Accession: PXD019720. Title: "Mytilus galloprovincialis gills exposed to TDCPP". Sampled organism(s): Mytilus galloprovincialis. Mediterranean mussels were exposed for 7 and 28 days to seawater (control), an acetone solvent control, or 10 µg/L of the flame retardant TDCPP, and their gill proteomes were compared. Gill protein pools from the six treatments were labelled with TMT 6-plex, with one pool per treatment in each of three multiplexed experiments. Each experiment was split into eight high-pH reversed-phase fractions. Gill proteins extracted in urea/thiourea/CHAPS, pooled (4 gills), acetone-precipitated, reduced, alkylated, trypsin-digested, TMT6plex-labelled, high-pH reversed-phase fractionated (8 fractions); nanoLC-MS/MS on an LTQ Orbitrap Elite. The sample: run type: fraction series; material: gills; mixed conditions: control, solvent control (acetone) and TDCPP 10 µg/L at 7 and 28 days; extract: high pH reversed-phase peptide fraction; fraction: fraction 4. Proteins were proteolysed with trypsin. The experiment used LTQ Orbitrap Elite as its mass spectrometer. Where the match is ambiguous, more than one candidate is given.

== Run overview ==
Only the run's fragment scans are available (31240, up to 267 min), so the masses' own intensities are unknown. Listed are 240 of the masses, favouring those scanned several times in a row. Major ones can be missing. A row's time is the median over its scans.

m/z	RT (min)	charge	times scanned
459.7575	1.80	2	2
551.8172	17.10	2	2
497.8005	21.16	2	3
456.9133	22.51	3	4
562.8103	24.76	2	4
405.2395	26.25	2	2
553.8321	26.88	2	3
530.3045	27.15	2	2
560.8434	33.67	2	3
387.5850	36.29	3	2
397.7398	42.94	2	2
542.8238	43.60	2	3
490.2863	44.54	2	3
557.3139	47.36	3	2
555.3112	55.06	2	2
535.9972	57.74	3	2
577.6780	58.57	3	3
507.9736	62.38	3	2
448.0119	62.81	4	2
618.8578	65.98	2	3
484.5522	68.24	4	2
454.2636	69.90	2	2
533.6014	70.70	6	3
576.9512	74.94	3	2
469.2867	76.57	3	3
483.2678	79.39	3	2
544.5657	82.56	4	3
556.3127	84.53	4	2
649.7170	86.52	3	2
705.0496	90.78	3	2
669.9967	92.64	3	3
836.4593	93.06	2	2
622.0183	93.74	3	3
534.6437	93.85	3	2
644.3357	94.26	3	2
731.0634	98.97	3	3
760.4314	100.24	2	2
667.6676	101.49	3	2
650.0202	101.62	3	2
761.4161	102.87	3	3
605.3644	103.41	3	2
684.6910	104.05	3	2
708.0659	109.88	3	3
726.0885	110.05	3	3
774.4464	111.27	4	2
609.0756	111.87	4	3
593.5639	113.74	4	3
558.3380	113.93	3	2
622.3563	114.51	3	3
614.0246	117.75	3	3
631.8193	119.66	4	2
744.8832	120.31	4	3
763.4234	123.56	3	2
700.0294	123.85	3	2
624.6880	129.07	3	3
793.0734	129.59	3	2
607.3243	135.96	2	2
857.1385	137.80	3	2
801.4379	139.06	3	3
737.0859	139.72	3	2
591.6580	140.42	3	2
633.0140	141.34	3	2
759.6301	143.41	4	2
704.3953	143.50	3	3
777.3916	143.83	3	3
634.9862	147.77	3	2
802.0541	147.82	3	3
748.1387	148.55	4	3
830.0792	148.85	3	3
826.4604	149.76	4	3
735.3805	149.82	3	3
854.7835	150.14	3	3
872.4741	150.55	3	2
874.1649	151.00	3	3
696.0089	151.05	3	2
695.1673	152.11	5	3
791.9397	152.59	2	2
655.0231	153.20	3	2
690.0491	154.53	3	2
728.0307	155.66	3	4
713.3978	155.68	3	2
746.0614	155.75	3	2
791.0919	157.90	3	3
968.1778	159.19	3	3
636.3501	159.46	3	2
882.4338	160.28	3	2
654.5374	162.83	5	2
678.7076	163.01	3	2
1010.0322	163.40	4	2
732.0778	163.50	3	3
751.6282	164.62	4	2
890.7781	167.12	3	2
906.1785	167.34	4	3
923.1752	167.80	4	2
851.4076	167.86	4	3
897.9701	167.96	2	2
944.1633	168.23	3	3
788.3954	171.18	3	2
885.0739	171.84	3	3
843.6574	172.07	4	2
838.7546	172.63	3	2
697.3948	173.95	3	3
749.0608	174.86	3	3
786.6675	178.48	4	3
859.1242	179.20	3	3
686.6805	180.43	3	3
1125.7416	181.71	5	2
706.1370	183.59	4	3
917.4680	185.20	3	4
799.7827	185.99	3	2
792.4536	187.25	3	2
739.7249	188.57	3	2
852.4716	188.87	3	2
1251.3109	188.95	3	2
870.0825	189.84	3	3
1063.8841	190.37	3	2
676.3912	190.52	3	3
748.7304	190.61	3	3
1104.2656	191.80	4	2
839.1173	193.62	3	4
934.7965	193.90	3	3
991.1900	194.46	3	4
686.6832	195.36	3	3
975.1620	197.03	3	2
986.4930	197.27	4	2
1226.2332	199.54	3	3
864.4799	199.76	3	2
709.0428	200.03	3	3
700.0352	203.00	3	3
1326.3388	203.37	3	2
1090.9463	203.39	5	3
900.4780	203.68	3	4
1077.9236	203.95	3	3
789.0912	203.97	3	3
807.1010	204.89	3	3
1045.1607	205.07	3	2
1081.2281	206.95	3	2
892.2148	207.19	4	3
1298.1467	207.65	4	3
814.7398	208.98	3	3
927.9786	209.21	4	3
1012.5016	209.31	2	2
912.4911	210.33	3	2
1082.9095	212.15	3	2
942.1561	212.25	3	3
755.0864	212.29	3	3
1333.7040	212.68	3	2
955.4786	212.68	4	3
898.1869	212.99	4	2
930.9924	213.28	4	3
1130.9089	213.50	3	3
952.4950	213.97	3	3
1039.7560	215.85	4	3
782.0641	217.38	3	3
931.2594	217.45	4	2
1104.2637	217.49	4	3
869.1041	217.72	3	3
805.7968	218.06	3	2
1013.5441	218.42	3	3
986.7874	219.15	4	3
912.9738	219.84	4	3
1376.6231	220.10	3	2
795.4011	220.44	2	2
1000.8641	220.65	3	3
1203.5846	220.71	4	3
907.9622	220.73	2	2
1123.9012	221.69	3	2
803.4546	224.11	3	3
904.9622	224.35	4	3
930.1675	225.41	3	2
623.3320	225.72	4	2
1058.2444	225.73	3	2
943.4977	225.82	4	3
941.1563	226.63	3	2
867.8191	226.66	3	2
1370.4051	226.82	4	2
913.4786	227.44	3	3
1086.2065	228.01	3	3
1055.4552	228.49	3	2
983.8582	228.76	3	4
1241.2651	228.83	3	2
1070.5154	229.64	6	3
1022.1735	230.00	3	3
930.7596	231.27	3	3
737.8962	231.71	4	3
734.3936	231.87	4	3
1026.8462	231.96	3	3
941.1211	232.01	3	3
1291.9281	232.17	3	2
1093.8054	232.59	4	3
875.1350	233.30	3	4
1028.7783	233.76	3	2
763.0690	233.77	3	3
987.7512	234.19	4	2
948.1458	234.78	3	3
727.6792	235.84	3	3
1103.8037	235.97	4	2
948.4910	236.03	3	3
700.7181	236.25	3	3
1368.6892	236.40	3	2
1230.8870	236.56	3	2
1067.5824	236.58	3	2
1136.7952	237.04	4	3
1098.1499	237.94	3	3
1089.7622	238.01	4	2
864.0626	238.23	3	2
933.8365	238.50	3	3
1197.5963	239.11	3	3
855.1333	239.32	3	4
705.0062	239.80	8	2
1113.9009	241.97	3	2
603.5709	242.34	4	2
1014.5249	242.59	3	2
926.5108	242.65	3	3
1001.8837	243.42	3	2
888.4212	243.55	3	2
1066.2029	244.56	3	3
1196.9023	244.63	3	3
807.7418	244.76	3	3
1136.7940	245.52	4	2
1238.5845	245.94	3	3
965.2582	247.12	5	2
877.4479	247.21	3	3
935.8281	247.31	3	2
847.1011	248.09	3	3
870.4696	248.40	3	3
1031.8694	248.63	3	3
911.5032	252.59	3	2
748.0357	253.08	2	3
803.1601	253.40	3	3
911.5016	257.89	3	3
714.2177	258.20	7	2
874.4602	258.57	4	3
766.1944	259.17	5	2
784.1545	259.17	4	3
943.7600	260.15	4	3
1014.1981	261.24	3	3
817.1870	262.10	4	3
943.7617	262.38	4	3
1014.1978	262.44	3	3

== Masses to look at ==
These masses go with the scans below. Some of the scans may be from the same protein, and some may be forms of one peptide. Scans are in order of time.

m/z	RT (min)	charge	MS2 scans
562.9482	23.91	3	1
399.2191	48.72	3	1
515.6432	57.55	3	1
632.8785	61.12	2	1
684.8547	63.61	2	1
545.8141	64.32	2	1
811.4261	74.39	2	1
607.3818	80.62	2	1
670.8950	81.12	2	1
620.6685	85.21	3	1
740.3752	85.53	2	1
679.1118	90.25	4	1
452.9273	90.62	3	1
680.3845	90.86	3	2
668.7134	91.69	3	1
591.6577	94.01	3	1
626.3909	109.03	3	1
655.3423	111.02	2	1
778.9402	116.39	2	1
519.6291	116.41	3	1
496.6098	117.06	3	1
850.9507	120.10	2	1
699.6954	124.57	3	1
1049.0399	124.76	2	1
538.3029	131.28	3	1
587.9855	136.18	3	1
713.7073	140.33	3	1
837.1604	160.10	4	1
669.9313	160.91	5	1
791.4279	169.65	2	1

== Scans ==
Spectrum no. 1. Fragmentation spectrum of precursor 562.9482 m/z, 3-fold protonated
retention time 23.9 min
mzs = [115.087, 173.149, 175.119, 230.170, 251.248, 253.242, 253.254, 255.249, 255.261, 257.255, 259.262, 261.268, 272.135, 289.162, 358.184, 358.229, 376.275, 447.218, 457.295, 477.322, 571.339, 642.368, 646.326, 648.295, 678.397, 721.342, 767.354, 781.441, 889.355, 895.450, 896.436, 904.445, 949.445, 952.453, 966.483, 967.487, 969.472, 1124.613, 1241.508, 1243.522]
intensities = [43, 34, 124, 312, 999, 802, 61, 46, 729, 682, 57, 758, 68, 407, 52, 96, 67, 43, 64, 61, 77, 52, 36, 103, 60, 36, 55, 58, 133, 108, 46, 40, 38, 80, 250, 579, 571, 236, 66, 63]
Peaks accounted for: {"y1 +R": 175.12, "y2 +N": 289.16, "y7": 889.36, "b1 +[TMT6plex]-Q": 358.23, "b2 +V": 457.30, "b3 +N": 571.34, "y2-NH3": 272.14, "cleaved tag": 230.17}
Top candidate: [TMT6plex]-QVNARPC[Carbamidomethyl]NNN[Deamidated]NR
Match probability: 85%

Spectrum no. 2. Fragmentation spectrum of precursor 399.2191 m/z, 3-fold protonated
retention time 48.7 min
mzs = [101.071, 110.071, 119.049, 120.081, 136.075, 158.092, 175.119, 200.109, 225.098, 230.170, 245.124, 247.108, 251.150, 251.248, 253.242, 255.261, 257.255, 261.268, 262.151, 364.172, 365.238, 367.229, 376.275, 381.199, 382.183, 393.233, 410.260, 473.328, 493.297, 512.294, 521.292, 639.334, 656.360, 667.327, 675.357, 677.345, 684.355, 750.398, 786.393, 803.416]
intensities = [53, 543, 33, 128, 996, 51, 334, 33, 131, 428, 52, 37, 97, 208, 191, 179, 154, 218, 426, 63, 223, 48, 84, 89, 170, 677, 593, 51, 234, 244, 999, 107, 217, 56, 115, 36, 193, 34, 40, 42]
Peaks accounted for: {"y1 +R": 175.12, "y2 +S": 262.15, "y3++ +H": 200.11, "y4 +L": 512.29, "y5 +Y": 675.36, "y6 +Q": 803.42, "b1 +[TMT6plex]-Y": 393.23, "b2 +Q": 521.29, "b3 +Y": 684.36, "y1-NH3": 158.09, "y2-NH3": 245.12, "y3-H2O": 381.20, "y3-NH3": 382.18, "y6-NH3": 786.39, "b3-NH3": 667.33, "a1": 365.24, "a2": 493.30, "a3": 656.36, "HS internal": 225.10, "LH internal": 251.15, "immonium Q": 101.07, "immonium H": 110.07, "immonium Y": 136.08, "cleaved tag": 230.17}
Top candidate: [TMT6plex]-YQYLHSR
Match probability: 99%

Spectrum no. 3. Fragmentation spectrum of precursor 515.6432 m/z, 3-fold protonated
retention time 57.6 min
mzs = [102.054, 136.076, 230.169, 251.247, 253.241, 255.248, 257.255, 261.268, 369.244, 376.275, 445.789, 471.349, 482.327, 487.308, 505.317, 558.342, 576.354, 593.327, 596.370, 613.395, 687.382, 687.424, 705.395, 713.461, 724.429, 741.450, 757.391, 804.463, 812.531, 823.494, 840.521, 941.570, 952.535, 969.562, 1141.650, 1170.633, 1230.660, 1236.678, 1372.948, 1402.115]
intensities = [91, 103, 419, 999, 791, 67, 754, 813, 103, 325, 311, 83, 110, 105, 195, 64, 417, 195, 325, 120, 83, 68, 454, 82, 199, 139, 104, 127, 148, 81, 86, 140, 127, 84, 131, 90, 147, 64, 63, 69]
Peaks accounted for: {"y1 +K[TMT6plex]": 376.28, "y2 +E": 505.32, "y3 +A": 576.35, "y4 +E": 705.40, "y5 +V": 804.46, "b3 +[TMT6plex]-RLN": 613.40, "b4 +Q": 741.45, "b5 +V": 840.52, "b6 +E": 969.56, "y2-H2O": 487.31, "y3-H2O": 558.34, "y4-H2O": 687.38, "b2-NH3": 482.33, "b3-NH3": 596.37, "b4-NH3": 724.43, "b5-NH3": 823.49, "b6-NH3": 952.54, "a4": 713.46, "a5": 812.53, "a6": 941.57, "immonium E": 102.05, "cleaved tag": 230.17}
Top candidate: [TMT6plex]-RLNQVEAEK[TMT6plex]
Match probability: 98%

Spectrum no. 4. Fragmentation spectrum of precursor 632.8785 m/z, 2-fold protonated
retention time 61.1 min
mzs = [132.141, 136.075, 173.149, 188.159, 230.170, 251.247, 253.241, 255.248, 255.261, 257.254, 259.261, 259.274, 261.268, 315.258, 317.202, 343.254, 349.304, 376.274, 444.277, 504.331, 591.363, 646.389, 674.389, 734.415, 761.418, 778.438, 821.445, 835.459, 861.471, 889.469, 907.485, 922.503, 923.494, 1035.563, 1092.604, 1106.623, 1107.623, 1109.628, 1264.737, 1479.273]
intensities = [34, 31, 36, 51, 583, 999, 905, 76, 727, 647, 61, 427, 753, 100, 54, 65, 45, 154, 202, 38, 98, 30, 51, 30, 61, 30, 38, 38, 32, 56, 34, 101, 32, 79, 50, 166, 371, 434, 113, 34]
Peaks accounted for: {"y1 +K[TMT6plex]": 376.27, "y2 +Q": 504.33, "y3 +S": 591.36, "y5 +TE": 821.45, "y6 +T": 922.50, "b1 +[TMT6plex]-L": 343.25, "b4 +TTE": 674.39, "b5 +S": 761.42, "b6 +Q": 889.47, "a1": 315.26, "a4": 646.39, "precursor": 1264.74, "cleaved tag": 230.17}
Top candidate: [TMT6plex]-LTTESQK[TMT6plex]
Match probability: 90%

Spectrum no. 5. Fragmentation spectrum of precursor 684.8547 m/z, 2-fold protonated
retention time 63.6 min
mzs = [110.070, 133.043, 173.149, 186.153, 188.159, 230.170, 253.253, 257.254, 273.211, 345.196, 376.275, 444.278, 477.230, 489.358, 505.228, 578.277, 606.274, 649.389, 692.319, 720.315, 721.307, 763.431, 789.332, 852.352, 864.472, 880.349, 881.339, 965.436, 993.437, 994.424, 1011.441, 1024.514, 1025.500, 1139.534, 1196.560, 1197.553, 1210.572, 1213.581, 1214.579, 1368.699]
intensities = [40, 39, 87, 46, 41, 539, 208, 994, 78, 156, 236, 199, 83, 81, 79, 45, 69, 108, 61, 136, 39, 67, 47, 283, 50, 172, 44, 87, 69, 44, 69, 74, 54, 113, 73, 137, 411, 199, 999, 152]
Peaks accounted for: {"y1 +K[TMT6plex]": 376.28, "y2 +L": 489.36, "y3 +C[Carbamidomethyl]": 649.39, "y4 +N": 763.43, "y5 +T": 864.47, "y6 +C[Carbamidomethyl]": 1024.51, "b1 +[TMT6plex]-D": 345.20, "b2 +C[Carbamidomethyl]": 505.23, "b3 +T": 606.27, "b4 +N": 720.32, "b5 +C[Carbamidomethyl]": 880.35, "b6 +L": 993.44, "a2": 477.23, "a3": 578.28, "a4": 692.32, "a5": 852.35, "a6": 965.44, "precursor": 1368.70, "immonium C(cam)": 133.04, "cleaved tag": 230.17}
Top candidate: [TMT6plex]-DC[Carbamidomethyl]TNC[Carbamidomethyl]LK[TMT6plex]
Match probability: 99%

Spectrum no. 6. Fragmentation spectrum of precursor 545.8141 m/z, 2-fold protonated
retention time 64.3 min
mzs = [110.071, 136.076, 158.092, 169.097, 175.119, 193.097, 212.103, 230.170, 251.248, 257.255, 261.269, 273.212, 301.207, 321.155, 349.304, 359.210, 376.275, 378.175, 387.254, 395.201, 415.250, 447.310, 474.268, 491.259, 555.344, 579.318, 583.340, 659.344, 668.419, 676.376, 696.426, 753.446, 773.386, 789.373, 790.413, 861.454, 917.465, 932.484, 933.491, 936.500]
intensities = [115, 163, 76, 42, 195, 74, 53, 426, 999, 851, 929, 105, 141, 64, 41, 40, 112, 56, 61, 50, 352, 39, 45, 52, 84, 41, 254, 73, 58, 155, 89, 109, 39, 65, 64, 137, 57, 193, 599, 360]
Peaks accounted for: {"y1 +R": 175.12, "y3 +GY": 395.20, "y5 +AL": 579.32, "y6 +P": 676.38, "y7 +N": 790.41, "b1 +[TMT6plex]-A": 301.21, "b2 +N": 415.25, "b4 +PA": 583.34, "b5 +L": 696.43, "b6 +G": 753.45, "y1-NH3": 158.09, "y2-NH3": 321.16, "y3-NH3": 378.18, "y4-NH3": 491.26, "y6-NH3": 659.34, "a1": 273.21, "a2": 387.25, "a4": 555.34, "immonium Y": 136.08, "cleaved tag": 230.17}
Top candidate: [TMT6plex]-ANPALGYR
Match probability: 99%

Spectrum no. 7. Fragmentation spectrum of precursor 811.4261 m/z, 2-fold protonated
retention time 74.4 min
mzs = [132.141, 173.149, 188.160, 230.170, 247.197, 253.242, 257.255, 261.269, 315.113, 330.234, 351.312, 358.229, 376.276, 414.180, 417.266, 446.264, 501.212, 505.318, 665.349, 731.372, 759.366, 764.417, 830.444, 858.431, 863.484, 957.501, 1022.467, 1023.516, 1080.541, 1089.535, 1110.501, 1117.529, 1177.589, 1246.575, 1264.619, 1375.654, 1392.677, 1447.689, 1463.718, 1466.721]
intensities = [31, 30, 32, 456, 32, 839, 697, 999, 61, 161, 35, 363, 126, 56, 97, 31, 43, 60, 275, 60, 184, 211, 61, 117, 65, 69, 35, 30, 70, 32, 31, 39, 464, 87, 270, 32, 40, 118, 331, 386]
Peaks accounted for: {"y1 +K[TMT6plex]": 376.28, "y2 +E": 505.32, "y3 +C[Carbamidomethyl]": 665.35, "y4 +V": 764.42, "y5 +V": 863.48, "y6 +C[Carbamidomethyl]": 1023.52, "y7 +G": 1080.54, "y8 +P": 1177.59, "y9 +S": 1264.62, "b1 +[TMT6plex]-Q": 358.23, "b5": 759.37, "b6 +V": 858.43, "b7 +V": 957.50, "b8 +C[Carbamidomethyl]": 1117.53, "b9 +E": 1246.58, "a1": 330.23, "a2": 417.27, "a5": 731.37, "a6": 830.44, "a8": 1089.54, "PGC[Carbamidomethyl] internal": 315.11, "PGC[Carbamidomethyl]V internal": 414.18, "cleaved tag": 230.17}
Top candidate: [TMT6plex]-QSPGC[Carbamidomethyl]VVC[Carbamidomethyl]EK[TMT6plex]
Match probability: 99%

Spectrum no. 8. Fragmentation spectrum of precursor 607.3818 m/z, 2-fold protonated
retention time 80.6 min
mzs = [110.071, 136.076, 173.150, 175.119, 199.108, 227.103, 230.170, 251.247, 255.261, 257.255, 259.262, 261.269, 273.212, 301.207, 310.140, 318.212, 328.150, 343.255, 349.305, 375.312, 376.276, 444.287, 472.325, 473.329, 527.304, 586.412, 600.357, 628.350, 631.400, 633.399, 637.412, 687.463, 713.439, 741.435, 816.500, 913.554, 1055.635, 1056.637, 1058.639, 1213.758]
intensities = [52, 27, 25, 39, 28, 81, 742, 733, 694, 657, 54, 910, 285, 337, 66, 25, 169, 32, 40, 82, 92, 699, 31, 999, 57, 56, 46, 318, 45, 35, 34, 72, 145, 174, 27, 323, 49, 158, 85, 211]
Peaks accounted for: {"y1 +K[TMT6plex]": 376.28, "y2 +P": 473.33, "y3 +I": 586.41, "y4 +T": 687.46, "y5 +E": 816.50, "y6 +P": 913.55, "b1 +[TMT6plex]-A": 301.21, "b3 +PE": 527.30, "b4 +T": 628.35, "b5 +I": 741.44, "a1": 273.21, "a4": 600.36, "a5": 713.44, "precursor": 1213.76, "PET-H2O internal": 310.14, "PET internal": 328.15, "cleaved tag": 230.17}
Top candidate: [TMT6plex]-APETIPK[TMT6plex]
Match probability: 99%

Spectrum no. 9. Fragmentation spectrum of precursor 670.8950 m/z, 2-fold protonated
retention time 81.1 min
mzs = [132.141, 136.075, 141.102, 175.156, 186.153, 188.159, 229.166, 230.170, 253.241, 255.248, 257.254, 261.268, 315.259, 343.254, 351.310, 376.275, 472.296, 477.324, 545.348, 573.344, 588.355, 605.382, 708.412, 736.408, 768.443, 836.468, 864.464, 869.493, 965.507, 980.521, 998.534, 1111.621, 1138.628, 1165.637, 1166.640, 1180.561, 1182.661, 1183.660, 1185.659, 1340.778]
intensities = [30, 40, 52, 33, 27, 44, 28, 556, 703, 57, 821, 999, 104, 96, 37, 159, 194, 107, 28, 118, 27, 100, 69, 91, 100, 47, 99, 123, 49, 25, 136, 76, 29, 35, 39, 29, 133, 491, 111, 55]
Peaks accounted for: {"y1 +K[TMT6plex]": 376.28, "y2 +T": 477.32, "y3 +Q": 605.38, "y4 +Y": 768.44, "y5 +T": 869.49, "y6 +Q[Deamidated]": 998.53, "b1 +[TMT6plex]-I": 343.25, "b2 +Q[Deamidated]": 472.30, "b3 +T": 573.34, "b4 +Y": 736.41, "b5 +Q": 864.46, "b6 +T": 965.51, "y3-NH3": 588.36, "y6-H2O": 980.52, "a1": 315.26, "a3": 545.35, "a4": 708.41, "a5": 836.47, "precursor": 1340.78, "immonium Y": 136.08, "cleaved tag": 230.17}
Top candidate: [TMT6plex]-IQ[Deamidated]TYQTK[TMT6plex]
Match probability: 98%

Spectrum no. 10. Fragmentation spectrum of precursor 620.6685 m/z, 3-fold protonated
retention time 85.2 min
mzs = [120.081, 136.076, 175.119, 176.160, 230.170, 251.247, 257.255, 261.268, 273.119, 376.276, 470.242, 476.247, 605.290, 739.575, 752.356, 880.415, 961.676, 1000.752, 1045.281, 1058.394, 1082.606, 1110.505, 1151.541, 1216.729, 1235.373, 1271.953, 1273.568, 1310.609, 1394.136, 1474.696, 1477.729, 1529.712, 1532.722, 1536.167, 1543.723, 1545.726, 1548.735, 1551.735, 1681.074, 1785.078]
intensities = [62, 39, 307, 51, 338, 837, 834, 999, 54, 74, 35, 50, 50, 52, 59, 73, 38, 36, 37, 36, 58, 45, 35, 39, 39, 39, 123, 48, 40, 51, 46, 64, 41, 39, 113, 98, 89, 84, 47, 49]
Peaks accounted for: {"y1 +R": 175.12, "y4 +SVD": 476.25, "y5 +E": 605.29, "y6 +F": 752.36, "y7 +Q": 880.42, "y9 +TE": 1110.51, "y10 +Y": 1273.57, "y2-NH3": 273.12, "immonium F": 120.08, "immonium Y": 136.08, "cleaved tag": 230.17}
Top candidate: [TMT6plex]-K[TMT6plex]YTEQFESVDR
Match probability: 99%

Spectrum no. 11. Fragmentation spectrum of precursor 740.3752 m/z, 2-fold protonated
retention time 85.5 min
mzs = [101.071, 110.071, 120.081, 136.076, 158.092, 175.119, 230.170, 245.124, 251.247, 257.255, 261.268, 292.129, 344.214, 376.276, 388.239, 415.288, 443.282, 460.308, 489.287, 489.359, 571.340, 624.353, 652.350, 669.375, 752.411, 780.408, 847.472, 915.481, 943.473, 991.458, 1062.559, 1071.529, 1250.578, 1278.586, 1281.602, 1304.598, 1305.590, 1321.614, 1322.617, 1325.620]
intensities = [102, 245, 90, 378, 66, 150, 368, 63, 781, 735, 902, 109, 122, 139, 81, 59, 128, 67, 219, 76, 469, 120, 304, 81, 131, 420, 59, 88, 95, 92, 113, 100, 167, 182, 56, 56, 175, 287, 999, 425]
Peaks accounted for: {"y1 +R": 175.12, "y7": 991.46, "b2 +[TMT6plex]-GT": 388.24, "b3 +T": 489.29, "b4 +Y": 652.35, "b5 +Q": 780.41, "b6 +Y": 943.47, "b7 +Q": 1071.53, "y1-NH3": 158.09, "y2-NH3": 245.12, "a4": 624.35, "a5": 752.41, "a6": 915.48, "immonium Q": 101.07, "immonium F": 120.08, "immonium Y": 136.08, "cleaved tag": 230.17}
Top candidate: [TMT6plex]-GTTYQYQFSR
Match probability: 99%

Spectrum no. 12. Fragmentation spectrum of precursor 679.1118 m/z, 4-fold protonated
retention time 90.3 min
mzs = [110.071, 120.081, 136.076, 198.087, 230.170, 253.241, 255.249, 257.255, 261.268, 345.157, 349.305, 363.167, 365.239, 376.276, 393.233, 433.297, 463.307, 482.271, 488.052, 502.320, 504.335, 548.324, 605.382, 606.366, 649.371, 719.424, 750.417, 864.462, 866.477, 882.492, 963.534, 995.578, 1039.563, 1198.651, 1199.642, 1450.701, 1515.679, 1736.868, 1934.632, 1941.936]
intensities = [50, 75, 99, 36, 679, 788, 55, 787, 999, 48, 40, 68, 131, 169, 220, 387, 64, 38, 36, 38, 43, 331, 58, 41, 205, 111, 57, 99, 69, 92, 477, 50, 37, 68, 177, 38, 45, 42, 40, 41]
Peaks accounted for: {"y1 +K[TMT6plex]": 376.28, "y2 +G": 433.30, "y3 +N[Deamidated]": 548.32, "y4 +T": 649.37, "y5 +T": 750.42, "y6 +N": 864.46, "y14++": 1039.56, "b1 +[TMT6plex]-Y": 393.23, "a1": 365.24, "immonium Y": 136.08, "cleaved tag": 230.17}
Top candidate: [TMT6plex]-YENRDDK[TMT6plex]DLEINTTN[Deamidated]GK[TMT6plex]
Match probability: 99%

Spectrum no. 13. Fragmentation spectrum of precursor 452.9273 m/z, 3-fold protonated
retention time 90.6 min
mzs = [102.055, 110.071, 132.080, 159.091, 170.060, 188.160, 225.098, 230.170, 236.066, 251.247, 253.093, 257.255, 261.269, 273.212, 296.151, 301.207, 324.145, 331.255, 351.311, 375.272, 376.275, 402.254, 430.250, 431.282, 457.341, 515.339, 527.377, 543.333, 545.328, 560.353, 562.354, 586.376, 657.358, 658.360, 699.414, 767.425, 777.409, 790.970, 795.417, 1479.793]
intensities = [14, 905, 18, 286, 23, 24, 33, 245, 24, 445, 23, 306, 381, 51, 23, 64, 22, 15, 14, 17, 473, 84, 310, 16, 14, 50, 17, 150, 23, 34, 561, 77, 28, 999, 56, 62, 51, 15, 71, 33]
Peaks accounted for: {"y1 +K[TMT6plex]": 376.28, "y2 +W": 562.35, "y3 +H": 699.41, "b1 +[TMT6plex]-A": 301.21, "b2 +E": 430.25, "b3 +L": 543.33, "b4 +D": 658.36, "b5 +H": 795.42, "y2-NH3": 545.33, "b5-H2O": 777.41, "a1": 273.21, "a2": 402.25, "a3": 515.34, "a5": 767.43, "DH-CO internal": 225.10, "DH internal": 253.09, "HW-CO internal": 296.15, "HW internal": 324.15, "immonium E": 102.06, "immonium H": 110.07, "immonium W": 159.09, "cleaved tag": 230.17}
Top candidate: [TMT6plex]-AELDHWK[TMT6plex]
Match probability: 99%

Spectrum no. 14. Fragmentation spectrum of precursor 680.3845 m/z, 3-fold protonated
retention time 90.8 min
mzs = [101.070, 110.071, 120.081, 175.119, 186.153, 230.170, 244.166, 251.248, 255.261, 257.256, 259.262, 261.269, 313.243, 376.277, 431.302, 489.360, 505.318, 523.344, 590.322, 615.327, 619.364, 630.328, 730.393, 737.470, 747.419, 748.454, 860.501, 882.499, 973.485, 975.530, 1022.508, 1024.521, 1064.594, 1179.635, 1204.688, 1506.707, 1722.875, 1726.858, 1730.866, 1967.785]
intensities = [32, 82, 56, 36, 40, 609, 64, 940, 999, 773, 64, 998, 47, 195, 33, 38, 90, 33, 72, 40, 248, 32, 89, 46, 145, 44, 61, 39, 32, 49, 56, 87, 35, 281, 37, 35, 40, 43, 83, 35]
Peaks accounted for: {"y1 +K[TMT6plex]": 376.28, "y2 +E": 505.32, "y3 +N": 619.36, "y4 +Q": 747.42, "y5 +L": 860.50, "y6 +D": 975.53, "b6": 1179.64, "b6++": 590.32, "y4-NH3": 730.39, "immonium Q": 101.07, "immonium F": 120.08, "cleaved tag": 230.17}
Top candidate: [TMT6plex]-K[TMT6plex]SNFEDLQNEK[TMT6plex]
Match probability: 99%

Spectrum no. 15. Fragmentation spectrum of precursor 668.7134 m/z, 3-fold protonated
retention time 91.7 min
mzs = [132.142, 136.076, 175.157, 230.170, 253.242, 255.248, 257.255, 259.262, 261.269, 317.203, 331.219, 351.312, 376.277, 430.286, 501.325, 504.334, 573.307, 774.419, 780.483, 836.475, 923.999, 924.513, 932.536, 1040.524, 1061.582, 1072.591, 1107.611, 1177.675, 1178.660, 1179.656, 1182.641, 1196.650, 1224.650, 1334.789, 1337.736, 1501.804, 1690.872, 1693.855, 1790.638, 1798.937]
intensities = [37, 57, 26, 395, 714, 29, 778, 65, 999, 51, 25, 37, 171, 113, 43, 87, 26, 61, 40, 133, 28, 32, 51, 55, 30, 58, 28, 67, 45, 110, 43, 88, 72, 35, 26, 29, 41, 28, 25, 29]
Peaks accounted for: {"y1 +K[TMT6plex]": 376.28, "y2 +Q": 504.33, "y4 +IY": 780.48, "y6 +EY": 1072.59, "b1 +[TMT6plex]-T": 331.22, "b4 +K[TMT6plex]ED": 932.54, "b5 +E": 1061.58, "b6 +Y": 1224.65, "b7 +I": 1337.74, "a6": 1196.65, "immonium Y": 136.08, "cleaved tag": 230.17}
Top candidate: [TMT6plex]-TK[TMT6plex]EDEYIYQK[TMT6plex]
Match probability: 90%

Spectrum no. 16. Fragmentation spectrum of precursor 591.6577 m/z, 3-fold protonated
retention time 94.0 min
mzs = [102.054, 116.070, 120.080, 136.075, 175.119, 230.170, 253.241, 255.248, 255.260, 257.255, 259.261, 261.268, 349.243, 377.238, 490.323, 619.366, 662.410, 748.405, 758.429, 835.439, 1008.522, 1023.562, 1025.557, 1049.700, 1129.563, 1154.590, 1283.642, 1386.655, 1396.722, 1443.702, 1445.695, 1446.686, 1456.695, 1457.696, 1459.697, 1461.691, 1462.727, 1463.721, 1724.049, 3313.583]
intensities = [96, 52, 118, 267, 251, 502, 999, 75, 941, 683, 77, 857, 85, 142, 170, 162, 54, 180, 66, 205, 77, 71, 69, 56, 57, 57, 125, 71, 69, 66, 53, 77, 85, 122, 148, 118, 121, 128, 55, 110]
Peaks accounted for: {"y1 +R": 175.12, "y6": 1025.56, "y7 +E": 1154.59, "y8 +E": 1283.64, "y9 +L": 1396.72, "b1 +[TMT6plex]-F": 377.24, "b2 +L": 490.32, "b3 +E": 619.37, "b4 +E": 748.41, "b5 +S": 835.44, "y4-NH3": 758.43, "y6-NH3": 1008.52, "a1": 349.24, "immonium E": 102.05, "immonium F": 120.08, "immonium Y": 136.08, "cleaved tag": 230.17}
Top candidate: [TMT6plex]-FLEESYNK[TMT6plex]ER
Match probability: 99%

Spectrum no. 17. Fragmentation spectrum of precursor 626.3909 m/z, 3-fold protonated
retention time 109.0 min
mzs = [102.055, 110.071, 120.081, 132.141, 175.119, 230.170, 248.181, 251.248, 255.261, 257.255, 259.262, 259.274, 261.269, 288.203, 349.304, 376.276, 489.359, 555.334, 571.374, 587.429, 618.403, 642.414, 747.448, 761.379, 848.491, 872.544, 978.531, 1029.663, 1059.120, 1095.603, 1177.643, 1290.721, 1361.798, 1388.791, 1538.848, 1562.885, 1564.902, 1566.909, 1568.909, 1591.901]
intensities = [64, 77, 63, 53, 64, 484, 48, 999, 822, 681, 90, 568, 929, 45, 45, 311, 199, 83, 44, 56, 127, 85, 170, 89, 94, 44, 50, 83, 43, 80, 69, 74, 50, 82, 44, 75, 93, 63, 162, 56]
Peaks accounted for: {"y1 +K[TMT6plex]": 376.28, "y2 +L": 489.36, "y3 +E": 618.40, "y4 +E": 747.45, "y8": 1177.64, "y9 +I": 1290.72, "b1 +[TMT6plex]-K[TMT6plex]": 587.43, "b8": 1388.79, "immonium E": 102.06, "cleaved tag": 230.17}
Top candidate: [TMT6plex]-K[TMT6plex]ISTEIEELK[TMT6plex]
Match probability: 90%

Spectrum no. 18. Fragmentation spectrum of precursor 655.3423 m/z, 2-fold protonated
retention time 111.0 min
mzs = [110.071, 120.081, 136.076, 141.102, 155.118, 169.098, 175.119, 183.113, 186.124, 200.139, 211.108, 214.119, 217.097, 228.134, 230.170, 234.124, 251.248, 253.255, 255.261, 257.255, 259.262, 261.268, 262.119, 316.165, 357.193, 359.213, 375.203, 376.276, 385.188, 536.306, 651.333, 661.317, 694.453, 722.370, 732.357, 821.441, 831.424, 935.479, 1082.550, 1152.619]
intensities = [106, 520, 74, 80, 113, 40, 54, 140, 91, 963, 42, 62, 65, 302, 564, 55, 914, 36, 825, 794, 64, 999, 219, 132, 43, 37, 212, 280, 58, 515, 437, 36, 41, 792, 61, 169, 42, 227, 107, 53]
Peaks accounted for: {"y1 +K[TMT6plex]": 376.28, "y2 +C[Carbamidomethyl]": 536.31, "y3 +D": 651.33, "y4 +A": 722.37, "y5 +V": 821.44, "y6 +N": 935.48, "y7 +F": 1082.55, "b2 +NL": 228.13, "b3 +F": 375.20, "b2-NH3": 211.11, "b3-H2O": 357.19, "a2": 200.14, "NV-CO internal": 186.12, "NV internal": 214.12, "FN-CO internal": 234.12, "FN internal": 262.12, "immonium F": 120.08, "cleaved tag": 230.17}
Top candidate: NLFNVADC[Carbamidomethyl]K[TMT6plex]
Match probability: 99%

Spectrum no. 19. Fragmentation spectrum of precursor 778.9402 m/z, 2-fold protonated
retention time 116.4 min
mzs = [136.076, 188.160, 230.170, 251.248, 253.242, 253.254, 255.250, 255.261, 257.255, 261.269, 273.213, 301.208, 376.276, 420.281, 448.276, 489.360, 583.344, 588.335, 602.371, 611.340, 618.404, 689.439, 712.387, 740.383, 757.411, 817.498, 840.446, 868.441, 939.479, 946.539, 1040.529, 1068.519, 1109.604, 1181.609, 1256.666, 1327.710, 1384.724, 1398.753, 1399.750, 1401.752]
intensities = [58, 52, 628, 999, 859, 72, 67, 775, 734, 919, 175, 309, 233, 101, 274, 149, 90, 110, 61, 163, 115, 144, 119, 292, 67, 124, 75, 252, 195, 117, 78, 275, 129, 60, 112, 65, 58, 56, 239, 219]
Peaks accounted for: {"y1 +K[TMT6plex]": 376.28, "y2 +I": 489.36, "y3 +E": 618.40, "y4 +A": 689.44, "y5 +Q": 817.50, "y6 +E": 946.54, "y7 +Y": 1109.60, "y8 +F": 1256.67, "b1 +[TMT6plex]-A": 301.21, "b2 +F": 448.28, "b3 +Y": 611.34, "b4 +E": 740.38, "b5 +Q": 868.44, "b6 +A": 939.48, "b7 +E": 1068.52, "b8 +I": 1181.61, "a1": 273.21, "a2": 420.28, "a3": 583.34, "a4": 712.39, "a5": 840.45, "a7": 1040.53, "immonium Y": 136.08, "cleaved tag": 230.17}
Top candidate: [TMT6plex]-AFYEQAEIK[TMT6plex]
Match probability: 99%

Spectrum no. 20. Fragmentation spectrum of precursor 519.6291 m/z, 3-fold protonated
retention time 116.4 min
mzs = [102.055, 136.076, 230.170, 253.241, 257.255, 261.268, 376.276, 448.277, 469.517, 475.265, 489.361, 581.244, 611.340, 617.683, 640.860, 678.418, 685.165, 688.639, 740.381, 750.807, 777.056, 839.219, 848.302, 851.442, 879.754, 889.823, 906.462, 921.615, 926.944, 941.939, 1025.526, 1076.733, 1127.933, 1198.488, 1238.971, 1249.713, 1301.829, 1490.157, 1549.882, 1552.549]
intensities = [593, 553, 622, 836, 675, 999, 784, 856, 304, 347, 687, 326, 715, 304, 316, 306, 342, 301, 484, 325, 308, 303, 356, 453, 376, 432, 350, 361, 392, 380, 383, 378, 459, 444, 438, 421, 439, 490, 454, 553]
Same neutral mass as scan 19, in a different charge state and at about the same time. Recurring here: that scan's b2, b3, b4, y1 and y2.
Peaks accounted for: {"y1 +K[TMT6plex]": 376.28, "y2 +I": 489.36, "b2 +[TMT6plex]-AF": 448.28, "b3 +Y": 611.34, "b4 +E": 740.38, "immonium E": 102.06, "immonium Y": 136.08, "cleaved tag": 230.17}
Top candidate: [TMT6plex]-AFYEQAEIK[TMT6plex]
Match probability: 98%

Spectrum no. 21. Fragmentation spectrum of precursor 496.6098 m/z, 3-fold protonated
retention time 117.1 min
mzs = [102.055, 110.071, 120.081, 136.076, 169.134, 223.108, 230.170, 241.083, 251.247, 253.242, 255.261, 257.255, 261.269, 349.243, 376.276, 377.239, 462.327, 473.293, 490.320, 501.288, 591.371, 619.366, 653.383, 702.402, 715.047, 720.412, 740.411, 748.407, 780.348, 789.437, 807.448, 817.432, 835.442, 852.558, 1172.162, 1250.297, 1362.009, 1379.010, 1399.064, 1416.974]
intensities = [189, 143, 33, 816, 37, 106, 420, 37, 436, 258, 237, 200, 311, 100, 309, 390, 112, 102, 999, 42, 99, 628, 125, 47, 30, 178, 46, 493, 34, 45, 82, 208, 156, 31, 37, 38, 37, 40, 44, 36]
Compared with scan 16, the neutral mass is about 285.14 Da lighter. Recurring here: that scan's b1, b2, b3, b4 and b5. Moved by the same mass: that scan's y6 to 740.41 (y4 here).
Peaks accounted for: {"y1 +K[TMT6plex]": 376.28, "y3 +YN": 653.38, "y4 +S": 740.41, "b1 +[TMT6plex]-F": 377.24, "b2 +L": 490.32, "b3 +E": 619.37, "b4 +E": 748.41, "b5 +S": 835.44, "y2-NH3": 473.29, "b5-H2O": 817.43, "a1": 349.24, "a2": 462.33, "a3": 591.37, "a4": 720.41, "a5": 807.45, "immonium E": 102.06, "immonium F": 120.08, "immonium Y": 136.08, "cleaved tag": 230.17}
Top candidate: [TMT6plex]-FLEESYNK[TMT6plex]
Match probability: 99%

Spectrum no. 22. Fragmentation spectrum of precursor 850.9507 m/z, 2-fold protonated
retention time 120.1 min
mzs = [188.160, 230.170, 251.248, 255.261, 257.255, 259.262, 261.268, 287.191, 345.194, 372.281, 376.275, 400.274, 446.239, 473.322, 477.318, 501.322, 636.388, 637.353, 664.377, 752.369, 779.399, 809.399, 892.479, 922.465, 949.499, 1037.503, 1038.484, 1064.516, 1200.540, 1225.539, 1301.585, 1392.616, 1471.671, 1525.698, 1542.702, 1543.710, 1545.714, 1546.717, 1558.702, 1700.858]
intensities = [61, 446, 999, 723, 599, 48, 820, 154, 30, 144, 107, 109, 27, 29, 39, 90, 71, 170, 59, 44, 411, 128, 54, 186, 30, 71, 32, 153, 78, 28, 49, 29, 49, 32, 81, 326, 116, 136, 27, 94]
Peaks accounted for: {"y1 +K[TMT6plex]": 376.28, "y2 +T": 477.32, "y3 +C[Carbamidomethyl]": 637.35, "y4 +D": 752.37, "y5 +G": 809.40, "y7 +DL": 1037.50, "b1 +[TMT6plex]-G": 287.19, "b2 +L": 400.27, "b3 +T": 501.32, "b4 +Y": 664.38, "b5 +D": 779.40, "a2": 372.28, "a3": 473.32, "a4": 636.39, "cleaved tag": 230.17}
Top candidate: [TMT6plex]-GLTYDLGDC[Carbamidomethyl]TK[TMT6plex]
Match probability: 99%

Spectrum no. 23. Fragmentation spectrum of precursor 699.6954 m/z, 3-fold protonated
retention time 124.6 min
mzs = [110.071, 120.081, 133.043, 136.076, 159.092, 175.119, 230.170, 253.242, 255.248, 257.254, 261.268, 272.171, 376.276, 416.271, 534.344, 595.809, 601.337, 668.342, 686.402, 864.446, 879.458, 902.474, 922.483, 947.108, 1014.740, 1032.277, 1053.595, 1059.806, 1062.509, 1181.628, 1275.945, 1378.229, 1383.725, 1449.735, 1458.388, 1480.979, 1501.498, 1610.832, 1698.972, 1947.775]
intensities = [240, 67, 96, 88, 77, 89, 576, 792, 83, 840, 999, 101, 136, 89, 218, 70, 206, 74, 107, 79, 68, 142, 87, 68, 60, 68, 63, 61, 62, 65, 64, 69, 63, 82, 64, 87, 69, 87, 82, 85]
Peaks accounted for: {"y1 +K[TMT6plex]": 376.28, "y3 +AS": 534.34, "y6 +DC[Carbamidomethyl]I": 922.48, "b2 +[TMT6plex]-SV": 416.27, "b5 +VGN": 686.40, "b7 +TD": 902.47, "b8 +C[Carbamidomethyl]": 1062.51, "immonium C(cam)": 133.04, "cleaved tag": 230.17}
Top candidate: [TMT6plex]-SVVGNTDC[Carbamidomethyl]IDC[Carbamidomethyl]IASK[TMT6plex]
Match probability: 90%

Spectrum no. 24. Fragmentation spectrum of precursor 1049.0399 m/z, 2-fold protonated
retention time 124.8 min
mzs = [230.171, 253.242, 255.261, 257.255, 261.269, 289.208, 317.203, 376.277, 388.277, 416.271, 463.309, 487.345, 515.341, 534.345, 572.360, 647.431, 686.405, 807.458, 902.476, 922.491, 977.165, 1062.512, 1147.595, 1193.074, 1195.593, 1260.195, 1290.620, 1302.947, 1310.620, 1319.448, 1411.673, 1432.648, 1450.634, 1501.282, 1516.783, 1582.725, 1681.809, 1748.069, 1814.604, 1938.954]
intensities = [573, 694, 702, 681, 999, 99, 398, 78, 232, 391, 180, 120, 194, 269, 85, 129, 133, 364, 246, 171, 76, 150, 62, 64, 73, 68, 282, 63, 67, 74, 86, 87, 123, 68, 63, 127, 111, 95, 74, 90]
Same neutral mass as scan 23, at another charge and at about the same time. The peaks in common include scan 23's b2, b5, b7, b8, y1, y3 and y6.
Peaks accounted for: {"y1 +K[TMT6plex]": 376.28, "y2 +S": 463.31, "y3 +A": 534.35, "y4 +I": 647.43, "y5 +C[Carbamidomethyl]": 807.46, "y6 +D": 922.49, "y8 +C[Carbamidomethyl]I": 1195.59, "y9 +D": 1310.62, "y10 +T": 1411.67, "y12 +GN": 1582.73, "y13 +V": 1681.81, "b1 +[TMT6plex]-S": 317.20, "b2 +V": 416.27, "b3 +V": 515.34, "b4 +G": 572.36, "b5 +N": 686.41, "b7 +TD": 902.48, "b8 +C[Carbamidomethyl]": 1062.51, "b10 +ID": 1290.62, "b11 +C[Carbamidomethyl]": 1450.63, "b11-H2O": 1432.65, "a1": 289.21, "a2": 388.28, "a3": 487.35, "cleaved tag": 230.17}
Top candidate: [TMT6plex]-SVVGNTDC[Carbamidomethyl]IDC[Carbamidomethyl]IASK[TMT6plex]
Match probability: 99%

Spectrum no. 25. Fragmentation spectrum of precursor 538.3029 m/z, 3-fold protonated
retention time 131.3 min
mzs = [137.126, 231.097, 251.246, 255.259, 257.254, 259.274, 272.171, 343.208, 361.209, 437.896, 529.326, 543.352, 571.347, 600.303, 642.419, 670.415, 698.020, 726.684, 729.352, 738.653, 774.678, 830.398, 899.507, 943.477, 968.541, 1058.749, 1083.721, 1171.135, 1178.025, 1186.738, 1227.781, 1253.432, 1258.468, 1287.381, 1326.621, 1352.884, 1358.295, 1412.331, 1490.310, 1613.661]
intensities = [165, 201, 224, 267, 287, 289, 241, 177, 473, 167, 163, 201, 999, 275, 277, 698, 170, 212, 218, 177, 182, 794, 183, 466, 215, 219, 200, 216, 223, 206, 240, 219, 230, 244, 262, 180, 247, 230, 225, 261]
Peaks accounted for: {"y2 +PR": 272.17, "y3 +A": 343.21, "y5 +EQ": 600.30, "y6 +E": 729.35, "y7 +T": 830.40, "y8 +I": 943.48, "b1 +[TMT6plex]-M": 361.21, "b3 +PL": 571.35, "b4 +V": 670.42, "a3": 543.35, "a4": 642.42, "TE internal": 231.10}
Top candidate: [TMT6plex]-MPLVITEEQAPR
Match probability: 99%

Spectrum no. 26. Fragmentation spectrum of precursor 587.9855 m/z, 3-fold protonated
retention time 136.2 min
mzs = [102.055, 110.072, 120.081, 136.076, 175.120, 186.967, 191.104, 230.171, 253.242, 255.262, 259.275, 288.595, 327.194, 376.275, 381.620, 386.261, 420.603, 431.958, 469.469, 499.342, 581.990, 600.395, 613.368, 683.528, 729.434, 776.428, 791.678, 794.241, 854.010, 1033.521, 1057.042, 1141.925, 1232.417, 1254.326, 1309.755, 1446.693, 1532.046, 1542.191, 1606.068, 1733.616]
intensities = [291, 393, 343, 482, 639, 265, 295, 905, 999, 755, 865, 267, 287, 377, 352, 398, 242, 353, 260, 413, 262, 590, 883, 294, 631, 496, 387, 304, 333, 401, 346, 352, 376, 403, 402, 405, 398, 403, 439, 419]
Peaks accounted for: {"y1 +R": 175.12, "y5": 613.37, "y6 +Y": 776.43, "y8 +PC[Carbamidomethyl]": 1033.52, "b2 +[TMT6plex]-GV": 386.26, "b3 +L": 499.34, "b4 +T": 600.40, "b5 +E": 729.43, "precursor-H2O+++": 581.99, "immonium E": 102.06, "immonium Y": 136.08, "cleaved tag": 230.17}
Top candidate: [TMT6plex]-GVLTEPC[Carbamidomethyl]YPEIVR
Match probability: 99%

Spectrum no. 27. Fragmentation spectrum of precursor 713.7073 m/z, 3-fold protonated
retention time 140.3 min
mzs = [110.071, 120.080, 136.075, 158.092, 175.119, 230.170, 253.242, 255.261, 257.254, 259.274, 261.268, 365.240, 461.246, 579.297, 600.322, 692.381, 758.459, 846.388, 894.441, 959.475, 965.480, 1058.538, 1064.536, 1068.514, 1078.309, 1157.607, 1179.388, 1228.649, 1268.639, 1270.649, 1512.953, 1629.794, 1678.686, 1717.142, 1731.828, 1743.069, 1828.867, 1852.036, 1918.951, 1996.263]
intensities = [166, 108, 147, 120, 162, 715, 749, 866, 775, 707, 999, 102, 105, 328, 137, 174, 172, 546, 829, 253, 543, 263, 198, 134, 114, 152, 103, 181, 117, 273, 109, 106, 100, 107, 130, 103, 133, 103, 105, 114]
Peaks accounted for: {"y1 +R": 175.12, "y4 +QTG": 461.25, "b3 +[TMT6plex]-YGE": 579.30, "b4 +L": 692.38, "b6 +SD": 894.44, "b7 +A": 965.48, "b8 +V": 1064.54, "y1-NH3": 158.09, "y5-NH3": 600.32, "y7-NH3": 846.39, "y8-NH3": 959.48, "y9-NH3": 1058.54, "y10-NH3": 1157.61, "y11-NH3": 1228.65, "a1": 365.24, "immonium Y": 136.08, "cleaved tag": 230.17}
Top candidate: [TMT6plex]-YGELSDAVVIMDRQTGR
Match probability: 90%

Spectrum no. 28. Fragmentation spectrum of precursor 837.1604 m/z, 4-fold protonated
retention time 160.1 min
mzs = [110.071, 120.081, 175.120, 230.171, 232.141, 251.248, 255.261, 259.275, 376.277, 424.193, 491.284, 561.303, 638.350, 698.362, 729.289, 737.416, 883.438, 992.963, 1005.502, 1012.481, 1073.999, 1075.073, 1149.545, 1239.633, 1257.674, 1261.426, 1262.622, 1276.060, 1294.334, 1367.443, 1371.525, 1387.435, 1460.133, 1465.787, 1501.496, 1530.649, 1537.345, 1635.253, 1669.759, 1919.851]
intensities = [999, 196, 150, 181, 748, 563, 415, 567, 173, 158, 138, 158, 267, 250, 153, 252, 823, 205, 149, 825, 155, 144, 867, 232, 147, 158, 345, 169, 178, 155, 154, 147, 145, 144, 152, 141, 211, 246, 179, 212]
Peaks accounted for: {"y1 +R": 175.12, "y2 +G": 232.14, "y5 +TID": 561.30, "y6 +H": 698.36, "y8 +GQ": 883.44, "y9 +E": 1012.48, "y10 +H": 1149.55, "y11 +L": 1262.62, "b3 +[TMT6plex]-GFG": 491.28, "b4 +F": 638.35, "b5 +V": 737.42, "b15++": 992.96, "b9-NH3": 1239.63, "GQHT internal": 424.19, "PQC[Carbamidomethyl]VDE internal": 729.29, "immonium H": 110.07, "immonium F": 120.08, "cleaved tag": 230.17}
Top candidate: [TMT6plex]-GFGFVTFRDPQC[Carbamidomethyl]VDEVLHEGQHTIDGR
Match probability: 90%

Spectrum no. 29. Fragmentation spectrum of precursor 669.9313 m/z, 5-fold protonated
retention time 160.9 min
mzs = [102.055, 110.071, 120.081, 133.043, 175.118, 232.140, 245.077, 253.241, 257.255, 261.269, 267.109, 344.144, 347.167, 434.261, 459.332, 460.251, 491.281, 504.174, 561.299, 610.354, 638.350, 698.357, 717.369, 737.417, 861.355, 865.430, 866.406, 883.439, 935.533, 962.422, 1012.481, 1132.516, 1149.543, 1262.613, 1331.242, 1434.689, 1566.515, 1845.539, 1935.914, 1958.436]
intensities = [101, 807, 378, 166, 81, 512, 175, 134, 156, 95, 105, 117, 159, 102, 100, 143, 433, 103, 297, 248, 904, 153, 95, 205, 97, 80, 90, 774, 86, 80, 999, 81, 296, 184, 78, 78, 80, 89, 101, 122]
The same neutral mass as scan 28, in a different charge state. The peaks in common include scan 28's y1, y2, y5, y6, y8, y9, y10 and y11.
Peaks accounted for: {"y1 +R": 175.12, "y2 +G": 232.14, "y3 +D": 347.17, "y4 +I": 460.25, "y5 +T": 561.30, "y6 +H": 698.36, "y8 +GQ": 883.44, "y9 +E": 1012.48, "y10 +H": 1149.54, "y11 +L": 1262.61, "b2 +[TMT6plex]-GF": 434.26, "b3 +G": 491.28, "b4 +F": 638.35, "b5 +V": 737.42, "y8-H2O": 865.43, "y8-NH3": 866.41, "y10-NH3": 1132.52, "b23-H2O++": 1434.69, "a4": 610.35, "DE internal": 245.08, "HE internal": 267.11, "VDE internal": 344.14, "C[Carbamidomethyl]VDE internal": 504.17, "immonium E": 102.06, "immonium H": 110.07, "immonium F": 120.08, "immonium C(cam)": 133.04}
Top candidate: [TMT6plex]-GFGFVTFRDPQC[Carbamidomethyl]VDEVLHEGQHTIDGR
Match probability: 99%

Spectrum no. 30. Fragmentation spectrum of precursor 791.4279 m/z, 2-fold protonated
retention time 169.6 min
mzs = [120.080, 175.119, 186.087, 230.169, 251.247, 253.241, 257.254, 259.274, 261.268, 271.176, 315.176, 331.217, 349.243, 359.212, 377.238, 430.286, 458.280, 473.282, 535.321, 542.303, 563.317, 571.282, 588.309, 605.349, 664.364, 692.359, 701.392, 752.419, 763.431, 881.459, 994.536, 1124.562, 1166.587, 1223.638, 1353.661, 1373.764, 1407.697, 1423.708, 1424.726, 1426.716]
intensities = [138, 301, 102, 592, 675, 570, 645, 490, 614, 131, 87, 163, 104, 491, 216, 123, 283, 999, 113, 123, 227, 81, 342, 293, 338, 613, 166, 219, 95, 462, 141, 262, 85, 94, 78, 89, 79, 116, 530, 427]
Peaks accounted for: {"y1 +R": 175.12, "y4 +GQL": 473.28, "y5 +N[Deamidated]": 588.31, "y6 +L": 701.39, "y9 +FFE": 1124.56, "y10 +V": 1223.64, "b1 +[TMT6plex]-E": 359.21, "b2 +V": 458.28, "b3 +F": 605.35, "b4 +F": 752.42, "b5 +E": 881.46, "b6 +L": 994.54, "b8 +N[Deamidated]G": 1166.59, "y2-NH3": 271.18, "y5-NH3": 571.28, "a1": 331.22, "a2": 430.29, "GQ internal": 186.09, "immonium F": 120.08, "cleaved tag": 230.17}
Top candidate: [TMT6plex]-EVFFELN[Deamidated]GQLR
Match probability: 99%

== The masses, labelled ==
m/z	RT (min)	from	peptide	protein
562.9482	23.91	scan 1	[TMT6plex]-QVNARPC[Carbamidomethyl]NNN[Deamidated]NR	RNA-binding protein Musashi (A0A8B6D2Y9)
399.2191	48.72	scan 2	[TMT6plex]-YQYLHSR	Sperm microtubule inner protein 1 C-terminal domain-containing protein (A0A8B6G6D6)
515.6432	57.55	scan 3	[TMT6plex]-RLNQVEAEK[TMT6plex]	Echinoderm microtubule-associated protein-like 1/2 (A0A8B6GX62)
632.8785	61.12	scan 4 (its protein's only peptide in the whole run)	[TMT6plex]-LTTESQK[TMT6plex]	Nesprin-1 (A0A8B6EYS1) (rests on one peptide)
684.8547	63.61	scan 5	[TMT6plex]-DC[Carbamidomethyl]TNC[Carbamidomethyl]LK[TMT6plex]	Tyrosine-protein kinase ephrin type A/B receptor-like domain-containing protein (A0A8B6FCM7)
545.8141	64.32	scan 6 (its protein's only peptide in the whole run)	[TMT6plex]-ANPALGYR	Sodium/potassium-transporting ATPase subunit beta (A0A8B6G2E0) (rests on one peptide)
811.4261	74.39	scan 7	[TMT6plex]-QSPGC[Carbamidomethyl]VVC[Carbamidomethyl]EK[TMT6plex]	Tyrosine-protein kinase ephrin type A/B receptor-like domain-containing protein (A0A8B6FCM7)
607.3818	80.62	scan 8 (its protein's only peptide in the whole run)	[TMT6plex]-APETIPK[TMT6plex]	DUF268 domain-containing protein (A0A8B6CV75) (rests on one peptide)
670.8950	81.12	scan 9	[TMT6plex]-IQ[Deamidated]TYQTK[TMT6plex]	Uncharacterized protein (A0A8B6DM52)
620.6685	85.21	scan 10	[TMT6plex]-K[TMT6plex]YTEQFESVDR	Eukaryotic translation initiation factor 3 subunit B (A0A8B6GEQ8)
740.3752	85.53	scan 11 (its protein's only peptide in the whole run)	[TMT6plex]-GTTYQYQFSR	Carboxylic ester hydrolase (A0A8B6FDR5) (rests on one peptide)
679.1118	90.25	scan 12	[TMT6plex]-YENRDDK[TMT6plex]DLEINTTN[Deamidated]GK[TMT6plex]	Uncharacterized protein (A0A8B6DM52)
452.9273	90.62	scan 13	[TMT6plex]-AELDHWK[TMT6plex]	Dynein heavy chain tail domain-containing protein (A0A8B6FLH4)
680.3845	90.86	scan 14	[TMT6plex]-K[TMT6plex]SNFEDLQNEK[TMT6plex]	Sperm microtubule inner protein 1 C-terminal domain-containing protein (A0A8B6G6D6)
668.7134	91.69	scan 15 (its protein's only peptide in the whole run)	[TMT6plex]-TK[TMT6plex]EDEYIYQK[TMT6plex]	Chitin synthase (A0A8B6FB78) (rests on one peptide)
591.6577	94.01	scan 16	[TMT6plex]-FLEESYNK[TMT6plex]ER	Sperm microtubule inner protein 1 C-terminal domain-containing protein (A0A8B6G6D6)
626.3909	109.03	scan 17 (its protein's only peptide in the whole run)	[TMT6plex]-K[TMT6plex]ISTEIEELK[TMT6plex]	B box-type domain-containing protein (A0A8B6CRL6) (rests on one peptide)
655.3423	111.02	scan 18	NLFNVADC[Carbamidomethyl]K[TMT6plex]	Eukaryotic translation initiation factor 3 subunit B (A0A8B6GEQ8)
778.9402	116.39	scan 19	[TMT6plex]-AFYEQAEIK[TMT6plex]	ATP synthase subunit gamma (A0A8B6GU32)
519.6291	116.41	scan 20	[TMT6plex]-AFYEQAEIK[TMT6plex]	ATP synthase subunit gamma (A0A8B6GU32)
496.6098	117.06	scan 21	[TMT6plex]-FLEESYNK[TMT6plex]	Sperm microtubule inner protein 1 C-terminal domain-containing protein (A0A8B6G6D6)
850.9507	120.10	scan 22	[TMT6plex]-GLTYDLGDC[Carbamidomethyl]TK[TMT6plex]	Uncharacterized protein (A0A8B6H8R6)
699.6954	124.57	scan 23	[TMT6plex]-SVVGNTDC[Carbamidomethyl]IDC[Carbamidomethyl]IASK[TMT6plex]	Tyrosine-protein kinase ephrin type A/B receptor-like domain-containing protein (A0A8B6FCM7)
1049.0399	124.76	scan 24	[TMT6plex]-SVVGNTDC[Carbamidomethyl]IDC[Carbamidomethyl]IASK[TMT6plex]	Tyrosine-protein kinase ephrin type A/B receptor-like domain-containing protein (A0A8B6FCM7)
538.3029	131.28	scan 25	[TMT6plex]-MPLVITEEQAPR	Neural cell adhesion molecule (A0A8B6EE91)
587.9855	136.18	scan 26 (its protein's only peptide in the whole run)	[TMT6plex]-GVLTEPC[Carbamidomethyl]YPEIVR	Serine/threonine-protein phosphatase 2A regulatory subunit B (A0A8B6FBA1) (rests on one peptide)
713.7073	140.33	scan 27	[TMT6plex]-YGELSDAVVIMDRQTGR	RNA-binding protein Musashi (A0A8B6D2Y9)
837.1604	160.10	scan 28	[TMT6plex]-GFGFVTFRDPQC[Carbamidomethyl]VDEVLHEGQHTIDGR	RNA-binding protein Musashi (A0A8B6D2Y9)
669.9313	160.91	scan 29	[TMT6plex]-GFGFVTFRDPQC[Carbamidomethyl]VDEVLHEGQHTIDGR	RNA-binding protein Musashi (A0A8B6D2Y9)
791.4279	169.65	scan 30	[TMT6plex]-EVFFELN[Deamidated]GQLR	Pyruvate carboxylase (A0A8B6G4G5)

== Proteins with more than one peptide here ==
- Scans 1, 27, 28 and 29: 3 peptides of RNA-binding protein Musashi (MGAL_10B036119, A0A8B6D2Y9). These scans cover residues 31-47 and 50-88 of its 88 residues.
- Scans 2, 14, 16 and 21: 4 peptides of Sperm microtubule inner protein 1 C-terminal domain-containing protein (MGAL_10B024071, A0A8B6G6D6). These scans cover residues 14-23, 81-91 and 126-132 of its 193 residues.
- Scans 5, 7, 23 and 24: 3 peptides of Tyrosine-protein kinase ephrin type A/B receptor-like domain-containing protein (MGAL_10B024072, A0A8B6FCM7). These scans cover residues 31-45, 179-188 and 236-242 of its 377 residues.
- Scans 9 and 12: 2 peptides of Uncharacterized protein (MGAL_10B029100, A0A8B6DM52). These scans cover residues 389-405 and 472-478 of its 1165 residues.
- Scans 10 and 18: 2 peptides of Eukaryotic translation initiation factor 3 subunit B (MGAL_10B008945, A0A8B6GEQ8). These scans cover residues 383-391 and 610-620 of its 694 residues.